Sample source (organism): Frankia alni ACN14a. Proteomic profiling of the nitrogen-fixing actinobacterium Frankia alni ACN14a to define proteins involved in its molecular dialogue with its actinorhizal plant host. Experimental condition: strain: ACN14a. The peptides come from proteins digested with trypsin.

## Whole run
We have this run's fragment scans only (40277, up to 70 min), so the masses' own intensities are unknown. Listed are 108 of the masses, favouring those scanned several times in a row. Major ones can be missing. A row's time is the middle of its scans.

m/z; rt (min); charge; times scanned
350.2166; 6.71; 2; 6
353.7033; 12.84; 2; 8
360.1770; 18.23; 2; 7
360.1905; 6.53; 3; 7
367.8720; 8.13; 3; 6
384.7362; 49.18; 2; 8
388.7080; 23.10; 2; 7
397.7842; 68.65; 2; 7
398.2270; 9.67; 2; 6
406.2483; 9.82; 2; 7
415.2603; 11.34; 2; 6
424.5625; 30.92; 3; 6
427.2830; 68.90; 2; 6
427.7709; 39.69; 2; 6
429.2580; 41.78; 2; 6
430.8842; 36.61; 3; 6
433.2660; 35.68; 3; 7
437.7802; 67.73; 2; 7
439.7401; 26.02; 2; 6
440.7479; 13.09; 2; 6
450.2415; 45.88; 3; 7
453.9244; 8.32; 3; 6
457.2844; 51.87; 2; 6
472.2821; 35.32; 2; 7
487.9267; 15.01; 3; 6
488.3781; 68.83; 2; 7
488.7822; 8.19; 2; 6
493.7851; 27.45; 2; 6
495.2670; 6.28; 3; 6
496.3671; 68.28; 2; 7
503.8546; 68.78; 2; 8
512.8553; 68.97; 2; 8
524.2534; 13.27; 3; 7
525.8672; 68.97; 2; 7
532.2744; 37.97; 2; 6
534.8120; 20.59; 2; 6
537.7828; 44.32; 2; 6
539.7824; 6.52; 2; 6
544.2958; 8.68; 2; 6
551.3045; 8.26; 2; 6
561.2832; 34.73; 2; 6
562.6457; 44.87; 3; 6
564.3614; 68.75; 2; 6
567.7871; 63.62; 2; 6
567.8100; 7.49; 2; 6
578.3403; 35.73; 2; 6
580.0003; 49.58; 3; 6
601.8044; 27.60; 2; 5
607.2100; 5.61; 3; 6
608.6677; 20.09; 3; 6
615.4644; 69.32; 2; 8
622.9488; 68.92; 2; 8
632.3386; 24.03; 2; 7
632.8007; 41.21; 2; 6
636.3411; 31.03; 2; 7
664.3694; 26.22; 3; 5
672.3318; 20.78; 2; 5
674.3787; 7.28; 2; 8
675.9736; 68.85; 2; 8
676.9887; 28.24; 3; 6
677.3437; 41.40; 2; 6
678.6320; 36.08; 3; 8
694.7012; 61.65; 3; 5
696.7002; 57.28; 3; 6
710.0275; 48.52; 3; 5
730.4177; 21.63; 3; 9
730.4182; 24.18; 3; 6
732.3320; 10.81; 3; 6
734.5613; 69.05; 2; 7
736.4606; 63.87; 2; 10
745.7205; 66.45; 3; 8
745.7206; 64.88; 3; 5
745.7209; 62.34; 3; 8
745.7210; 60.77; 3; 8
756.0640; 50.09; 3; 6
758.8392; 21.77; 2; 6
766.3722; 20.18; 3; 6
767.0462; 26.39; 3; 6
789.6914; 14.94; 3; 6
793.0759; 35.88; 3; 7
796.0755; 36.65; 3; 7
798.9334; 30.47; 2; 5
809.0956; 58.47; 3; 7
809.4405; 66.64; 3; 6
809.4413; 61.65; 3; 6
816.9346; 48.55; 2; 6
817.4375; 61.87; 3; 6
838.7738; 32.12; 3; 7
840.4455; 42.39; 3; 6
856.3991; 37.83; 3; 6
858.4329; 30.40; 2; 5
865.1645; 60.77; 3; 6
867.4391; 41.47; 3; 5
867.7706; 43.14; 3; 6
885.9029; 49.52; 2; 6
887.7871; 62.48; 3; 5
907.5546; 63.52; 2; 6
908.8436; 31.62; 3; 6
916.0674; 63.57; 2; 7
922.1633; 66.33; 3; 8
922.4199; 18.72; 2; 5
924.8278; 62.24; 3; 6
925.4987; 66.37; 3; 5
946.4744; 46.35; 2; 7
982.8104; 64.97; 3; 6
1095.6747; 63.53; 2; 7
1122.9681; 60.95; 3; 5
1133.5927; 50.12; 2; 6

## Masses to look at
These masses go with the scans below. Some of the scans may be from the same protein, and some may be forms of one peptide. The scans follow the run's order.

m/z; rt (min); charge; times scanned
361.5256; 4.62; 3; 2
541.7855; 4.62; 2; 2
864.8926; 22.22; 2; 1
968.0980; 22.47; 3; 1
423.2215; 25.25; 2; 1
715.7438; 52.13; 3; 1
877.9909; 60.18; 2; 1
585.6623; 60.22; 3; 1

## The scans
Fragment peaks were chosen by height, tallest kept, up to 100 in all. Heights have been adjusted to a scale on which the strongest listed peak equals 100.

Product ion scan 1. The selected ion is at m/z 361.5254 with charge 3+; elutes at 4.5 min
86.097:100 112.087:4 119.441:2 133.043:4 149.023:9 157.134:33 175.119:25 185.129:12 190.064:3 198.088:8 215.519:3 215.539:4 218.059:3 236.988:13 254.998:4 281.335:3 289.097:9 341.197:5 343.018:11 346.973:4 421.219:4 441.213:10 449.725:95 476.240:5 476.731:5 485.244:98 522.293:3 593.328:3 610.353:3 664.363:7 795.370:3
Matched peaks:
86.097  Imm-L/I
112.087  Imm-R-NH3
133.043  Imm-C(cam)
157.134  a2
175.119  y1
185.129  b2
190.064  int. GC[Carbamidomethyl]-CO
218.059  int. GC[Carbamidomethyl]
289.097  int. AGC[Carbamidomethyl]
341.197  y6^2
421.219  y7^2
441.213  y8-NH3^2
449.725  y8^2
476.731  y9-NH3^2
485.244  y9^2
522.293  y4-NH3
593.328  y5-NH3
610.353  y5
664.363  y6-NH3
Top candidate: LAGC[Carbamidomethyl]AAAHRR
Conf.: 0.99
Lower-ranked matches: none in contention

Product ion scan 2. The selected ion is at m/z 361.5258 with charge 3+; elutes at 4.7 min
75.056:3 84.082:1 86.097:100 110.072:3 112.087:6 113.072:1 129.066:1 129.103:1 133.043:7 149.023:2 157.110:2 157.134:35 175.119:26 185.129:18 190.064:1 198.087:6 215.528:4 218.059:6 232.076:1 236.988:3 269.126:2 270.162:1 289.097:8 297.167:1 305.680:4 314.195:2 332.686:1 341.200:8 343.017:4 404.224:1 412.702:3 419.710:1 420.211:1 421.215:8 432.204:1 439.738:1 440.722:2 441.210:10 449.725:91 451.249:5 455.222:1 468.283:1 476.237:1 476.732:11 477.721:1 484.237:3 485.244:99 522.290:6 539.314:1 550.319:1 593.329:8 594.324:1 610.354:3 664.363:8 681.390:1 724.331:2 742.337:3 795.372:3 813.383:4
Same precursor as scan 1 and at about the same time. Shared peaks include scan 1's b2, y1, y5, y6^2, y7^2, y8^2 and y9^2.
Matched peaks:
86.097  Imm-L/I
110.072  Imm-H
112.087  Imm-R-NH3
129.066  int. AG
133.043  Imm-C(cam)
157.110  y1-H2O
157.134  a2
175.119  y1
185.129  b2
190.064  int. GC[Carbamidomethyl]-CO
218.059  int. GC[Carbamidomethyl]
232.076  int. C[Carbamidomethyl]A
270.162  y4^2
289.097  int. AGC[Carbamidomethyl]
297.167  y5-NH3^2
305.680  y5^2
314.195  y2-NH3
332.686  y6-NH3^2
341.200  y6^2
412.702  y7-NH3^2
421.215  y7^2
441.210  y8-NH3^2
449.725  y8^2
451.249  y3-NH3
468.283  y3
476.732  y9-NH3^2
485.244  y9^2
522.290  y4-NH3
539.314  y4
593.329  y5-NH3
610.354  y5
664.363  y6-NH3
681.390  y6
Top candidate: LAGC[Carbamidomethyl]AAAHRR
Conf.: 0.99
Lower-ranked matches: none in contention

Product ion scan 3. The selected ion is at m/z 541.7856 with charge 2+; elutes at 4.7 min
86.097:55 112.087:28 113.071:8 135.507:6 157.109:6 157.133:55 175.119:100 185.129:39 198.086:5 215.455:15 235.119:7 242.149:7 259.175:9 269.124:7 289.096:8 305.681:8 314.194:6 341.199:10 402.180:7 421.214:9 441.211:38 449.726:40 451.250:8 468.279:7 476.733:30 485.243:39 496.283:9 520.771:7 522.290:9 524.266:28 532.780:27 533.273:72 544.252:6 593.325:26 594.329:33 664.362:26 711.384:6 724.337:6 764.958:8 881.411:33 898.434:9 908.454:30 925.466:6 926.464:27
The same neutral mass as scan 2, at another charge and at about the same time. The peaks in common include scan 2's b2, y1, y3, y5^2, y6^2, y7^2, y8^2 and y9^2.
Matched peaks:
86.097  Imm-L/I
112.087  Imm-R-NH3
157.109  y1-H2O
157.133  a2
175.119  y1
185.129  b2
242.149  b3
289.096  int. AGC[Carbamidomethyl]
305.681  y5^2
314.194  y2-NH3
341.199  y6^2
402.180  b4
421.214  y7^2
441.211  y8-NH3^2
449.726  y8^2
451.250  y3-NH3
468.279  y3
476.733  y9-NH3^2
485.243  y9^2
522.290  y4-NH3
532.780  prec-H2O^2
533.273  prec-NH3^2
544.252  b6
593.325  y5-NH3
664.362  y6-NH3
881.411  y8-NH3
898.434  y8
908.454  b9
Top candidate: LAGC[Carbamidomethyl]AAAHRR
Conf.: 0.99
Lower-ranked matches: none in contention

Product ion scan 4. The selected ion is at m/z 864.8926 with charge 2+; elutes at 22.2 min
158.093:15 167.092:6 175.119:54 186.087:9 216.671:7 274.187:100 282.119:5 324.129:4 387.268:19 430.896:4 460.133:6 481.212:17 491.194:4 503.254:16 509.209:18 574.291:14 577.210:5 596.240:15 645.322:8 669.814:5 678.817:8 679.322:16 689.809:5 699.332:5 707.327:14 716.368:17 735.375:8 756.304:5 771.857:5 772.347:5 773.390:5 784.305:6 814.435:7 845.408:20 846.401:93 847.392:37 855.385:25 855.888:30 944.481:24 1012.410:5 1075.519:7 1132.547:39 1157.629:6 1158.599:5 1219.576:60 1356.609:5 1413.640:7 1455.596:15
Matched peaks:
158.093  a2
175.119  y1
186.087  b2
274.187  y2
282.119  int. GHS
324.129  int. EGH
481.212  a5
491.194  b5-H2O
503.254  y5
509.209  b5
574.291  y6
596.240  b6
645.322  y7
669.814  y14-H2O^2
678.817  y14^2
679.322  y14^2 13C
699.332  y8-NH3
707.327  y15^2
716.368  y8
756.304  a8
771.857  y16^2
784.305  b8
845.408  y9
855.385  prec-H2O^2
855.888  prec-NH3^2
944.481  y10
1012.410  b10
1075.519  y11
1132.547  y12
1219.576  y13
1356.609  y14
1413.640  y15
Top candidate: NAEGHSGMVEAAAGGDVR selected as M+1
Conf.: 0.99
Lower-ranked matches: none in contention

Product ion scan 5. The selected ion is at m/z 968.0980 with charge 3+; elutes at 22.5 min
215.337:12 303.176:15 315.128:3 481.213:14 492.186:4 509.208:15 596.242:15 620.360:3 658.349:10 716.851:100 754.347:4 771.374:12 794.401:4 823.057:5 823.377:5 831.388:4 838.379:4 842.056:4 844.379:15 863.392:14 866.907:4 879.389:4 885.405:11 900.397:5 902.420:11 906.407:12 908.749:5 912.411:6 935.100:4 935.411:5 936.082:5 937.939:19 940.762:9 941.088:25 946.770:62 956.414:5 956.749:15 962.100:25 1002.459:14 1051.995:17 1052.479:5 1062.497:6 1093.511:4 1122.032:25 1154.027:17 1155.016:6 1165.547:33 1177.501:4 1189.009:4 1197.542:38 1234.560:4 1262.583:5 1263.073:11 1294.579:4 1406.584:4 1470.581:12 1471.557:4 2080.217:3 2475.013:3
Matched peaks:
303.176  y2
315.128  b3
481.213  a5
492.186  b5-NH3
509.208  b5
596.242  b6
716.851  y12^2
754.347  y7-NH3
771.374  y7
831.388  y15^2
863.392  b18^2
866.907  y16^2
902.420  y17^2
906.407  y26^3
937.939  y18^2
962.100  prec-H2O^3
1002.459  y19^2
1051.995  y20^2
1062.497  y9
1154.027  y22^2
1165.547  y23-CH4SO^2
1197.542  y23^2
1262.583  y25-CH4SO^2
1294.579  y25^2
1406.584  b16-CH4SO
1470.581  b16
Top candidate: NAEGHSGM[Oxidation]VEAAAGGDVRDQYPGGQEQR
Conf.: 0.99
Lower-ranked matches: none in contention

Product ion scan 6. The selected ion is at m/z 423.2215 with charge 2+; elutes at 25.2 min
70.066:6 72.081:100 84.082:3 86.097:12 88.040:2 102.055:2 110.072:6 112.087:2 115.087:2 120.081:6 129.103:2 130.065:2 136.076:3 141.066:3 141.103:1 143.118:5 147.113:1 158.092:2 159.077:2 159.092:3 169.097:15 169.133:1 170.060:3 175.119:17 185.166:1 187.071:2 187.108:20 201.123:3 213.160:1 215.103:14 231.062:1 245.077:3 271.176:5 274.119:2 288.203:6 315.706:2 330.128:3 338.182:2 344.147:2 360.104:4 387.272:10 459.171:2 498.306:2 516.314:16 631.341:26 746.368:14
Matched peaks:
72.081  Imm-V
86.097  Imm-L/I
88.040  Imm-D
102.055  Imm-E
112.087  Imm-R-NH3
158.092  y1-NH3
175.119  y1
185.166  int. VL-CO
187.108  a2
213.160  int. VL
215.103  b2
231.062  int. DD
245.077  int. DE
271.176  y2-NH3
288.203  y2
330.128  b3
344.147  int. DEV
360.104  int. DDE
387.272  y3
459.171  b4
498.306  y4-H2O
516.314  y4
631.341  y5
746.368  y6
Top candidate: VDDEVLR
Conf.: 0.99
Lower-ranked matches: none in contention

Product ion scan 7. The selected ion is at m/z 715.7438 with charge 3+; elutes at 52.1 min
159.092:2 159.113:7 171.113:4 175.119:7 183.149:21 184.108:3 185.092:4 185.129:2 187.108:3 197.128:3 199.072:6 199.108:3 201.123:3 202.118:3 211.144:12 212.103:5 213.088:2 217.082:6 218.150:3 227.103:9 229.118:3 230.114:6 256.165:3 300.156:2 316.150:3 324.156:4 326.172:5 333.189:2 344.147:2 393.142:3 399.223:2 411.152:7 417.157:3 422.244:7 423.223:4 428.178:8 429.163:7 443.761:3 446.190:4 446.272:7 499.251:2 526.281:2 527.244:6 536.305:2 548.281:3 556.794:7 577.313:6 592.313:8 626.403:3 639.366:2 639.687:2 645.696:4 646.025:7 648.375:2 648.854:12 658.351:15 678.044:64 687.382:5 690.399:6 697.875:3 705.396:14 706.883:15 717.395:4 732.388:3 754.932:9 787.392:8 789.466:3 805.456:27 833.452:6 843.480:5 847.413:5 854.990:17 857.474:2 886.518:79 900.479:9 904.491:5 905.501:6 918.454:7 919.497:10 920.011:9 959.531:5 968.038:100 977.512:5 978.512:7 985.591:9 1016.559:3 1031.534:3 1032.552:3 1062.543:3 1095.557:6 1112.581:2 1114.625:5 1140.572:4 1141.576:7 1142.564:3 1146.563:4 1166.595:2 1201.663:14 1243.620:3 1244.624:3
Matched peaks:
175.119  y1
183.149  a2
211.144  b2
324.156  int. PPE
326.172  int. PEV
422.244  y8^2
423.223  int. PPEV
536.305  b5
548.281  y11-NH3^2
556.794  y11^2
592.313  y12^2
645.696  y19^3
646.025  y19^3 13C
648.854  y13^2
678.044  y20^3
687.382  y7
705.396  y14^2
754.932  y15^2
805.456  y16^2
843.480  y8
854.990  y17^2
959.531  y19-NH3^2
968.038  y19^2
1016.559  y20^2
1095.557  y11-NH3
1112.581  y11
1166.595  y12-NH3
Top candidate: LPPEVTVLLAPGDRPSTAVGR
Conf.: 0.90
Lower-ranked matches: none in contention
Likely co-fragmented peptide: QTSEVPVIMLTGR (2+, m/z 715.89): b2 230.114, y3 333.189, b4 446.190, y4 446.272, y5 577.313, y6 690.399, y7 789.466, y8 886.518, y9 985.591, y10 1114.625, y11 1201.663

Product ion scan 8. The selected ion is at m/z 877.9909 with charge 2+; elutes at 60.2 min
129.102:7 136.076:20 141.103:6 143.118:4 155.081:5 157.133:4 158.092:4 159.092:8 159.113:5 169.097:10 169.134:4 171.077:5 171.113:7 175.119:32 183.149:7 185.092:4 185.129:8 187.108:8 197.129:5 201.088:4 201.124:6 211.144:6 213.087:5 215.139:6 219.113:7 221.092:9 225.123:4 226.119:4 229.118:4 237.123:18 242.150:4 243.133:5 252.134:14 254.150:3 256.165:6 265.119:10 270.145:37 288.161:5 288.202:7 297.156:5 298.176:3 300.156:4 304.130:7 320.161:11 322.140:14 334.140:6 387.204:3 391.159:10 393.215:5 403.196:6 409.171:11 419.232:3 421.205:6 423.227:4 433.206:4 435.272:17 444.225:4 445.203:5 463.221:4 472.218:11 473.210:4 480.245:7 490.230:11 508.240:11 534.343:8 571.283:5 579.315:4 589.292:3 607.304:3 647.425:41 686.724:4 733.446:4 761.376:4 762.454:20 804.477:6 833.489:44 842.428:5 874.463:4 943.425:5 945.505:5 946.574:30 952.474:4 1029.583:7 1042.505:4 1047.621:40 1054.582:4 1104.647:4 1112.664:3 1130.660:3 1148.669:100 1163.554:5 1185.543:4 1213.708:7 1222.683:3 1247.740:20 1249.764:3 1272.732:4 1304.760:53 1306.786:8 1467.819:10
Matched peaks:
136.076  Imm-Y
157.133  int. LA-CO
158.092  y1-NH3
159.113  a2
169.097  b2-H2O
175.119  y1
185.129  int. LA
187.108  b2
197.129  int. TL-H2O
201.124  int. VT
215.139  int. TL
221.092  int. YG
229.118  int. DL
237.123  int. TY-CO
265.119  int. TY
270.145  b3-H2O
288.202  y2
300.156  int. LAD
304.130  int. TYG-H2O
320.161  int. YGV
322.140  int. TYG
409.171  int. STYG
433.206  b4-H2O
435.272  y3
480.245  a5
490.230  b5-H2O
508.240  b5
534.343  y4
579.315  a6
607.304  b6
647.425  y5
762.454  y6
833.489  y7
946.574  y8
1047.621  y9
1130.660  y10-H2O
1148.669  y10
1247.740  y11
1304.760  y12
1467.819  y13
Top candidate: VSTYGVTTLADLVFLR
Conf.: 0.99
Lower-ranked matches: none in contention

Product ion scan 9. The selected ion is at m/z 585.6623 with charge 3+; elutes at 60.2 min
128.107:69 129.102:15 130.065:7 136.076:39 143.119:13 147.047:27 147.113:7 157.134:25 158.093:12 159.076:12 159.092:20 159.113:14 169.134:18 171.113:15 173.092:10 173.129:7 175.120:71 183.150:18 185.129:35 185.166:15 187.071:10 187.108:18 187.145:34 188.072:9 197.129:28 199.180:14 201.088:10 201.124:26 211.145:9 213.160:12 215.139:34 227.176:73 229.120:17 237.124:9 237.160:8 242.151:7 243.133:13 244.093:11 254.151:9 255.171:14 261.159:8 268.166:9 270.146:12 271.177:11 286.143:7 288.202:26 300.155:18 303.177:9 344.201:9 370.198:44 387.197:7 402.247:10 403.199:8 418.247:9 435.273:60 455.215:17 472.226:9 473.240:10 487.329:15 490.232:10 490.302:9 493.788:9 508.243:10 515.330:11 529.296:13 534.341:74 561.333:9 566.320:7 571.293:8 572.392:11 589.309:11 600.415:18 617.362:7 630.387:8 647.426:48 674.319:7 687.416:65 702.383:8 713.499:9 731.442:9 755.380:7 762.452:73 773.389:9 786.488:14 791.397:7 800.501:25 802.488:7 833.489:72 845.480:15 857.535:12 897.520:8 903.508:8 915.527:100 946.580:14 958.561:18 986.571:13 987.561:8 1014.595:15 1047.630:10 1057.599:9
The same neutral mass as scan 8, at another charge and at about the same time. Recurring here: that scan's y2, y3, y4, y5, y6, y7, y8 and y9.
Matched peaks:
136.076  Imm-Y
158.093  y1-NH3
159.113  a2
175.120  y1
187.108  b2
270.146  b3-H2O
271.177  y2-NH3
288.202  y2
300.155  int. LAD
418.247  y3-NH3
435.273  y3
490.232  b5-H2O
508.243  b5
534.341  y4
566.320  y10-NH3^2
589.309  b6-H2O
647.426  y5
762.452  y6
791.397  b8-H2O
833.489  y7
946.580  y8
1047.630  y9
Top candidate: VSTYGVTTLADLVFLR
Conf.: 0.99
Lower-ranked matches: none in contention

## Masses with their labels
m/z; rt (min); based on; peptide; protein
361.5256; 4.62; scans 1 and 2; LAGC[Carbamidomethyl]AAAHRR; Mycothiol-dependent maleylpyruvate isomerase metal-binding domain-containing protein (Q0RAT6)
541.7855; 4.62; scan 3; LAGC[Carbamidomethyl]AAAHRR; Mycothiol-dependent maleylpyruvate isomerase metal-binding domain-containing protein (Q0RAT6)
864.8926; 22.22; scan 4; NAEGHSGMVEAAAGGDVR selected as M+1; Mycothiol-dependent maleylpyruvate isomerase metal-binding domain-containing protein (Q0RAT6)
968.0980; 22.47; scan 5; NAEGHSGM[Oxidation]VEAAAGGDVRDQYPGGQEQR; Mycothiol-dependent maleylpyruvate isomerase metal-binding domain-containing protein (Q0RAT6)
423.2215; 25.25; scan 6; VDDEVLR; Mycothiol-dependent maleylpyruvate isomerase metal-binding domain-containing protein (Q0RAT6)
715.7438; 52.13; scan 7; LPPEVTVLLAPGDRPSTAVGR; Mycothiol-dependent maleylpyruvate isomerase metal-binding domain-containing protein (Q0RAT6)
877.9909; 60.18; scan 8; VSTYGVTTLADLVFLR; Mycothiol-dependent maleylpyruvate isomerase metal-binding domain-containing protein (Q0RAT6)
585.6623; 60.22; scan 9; VSTYGVTTLADLVFLR; Mycothiol-dependent maleylpyruvate isomerase metal-binding domain-containing protein (Q0RAT6)

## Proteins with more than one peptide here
- Scans 1, 2, 3, 4, 5, 6, 7, 8 and 9: 6 peptides of Mycothiol-dependent maleylpyruvate isomerase metal-binding domain-containing protein (FRAAL6831, Q0RAT6). These scans cover residues 38-47, 55-61, 81-108, 153-168 and 212-232 of its 267 residues.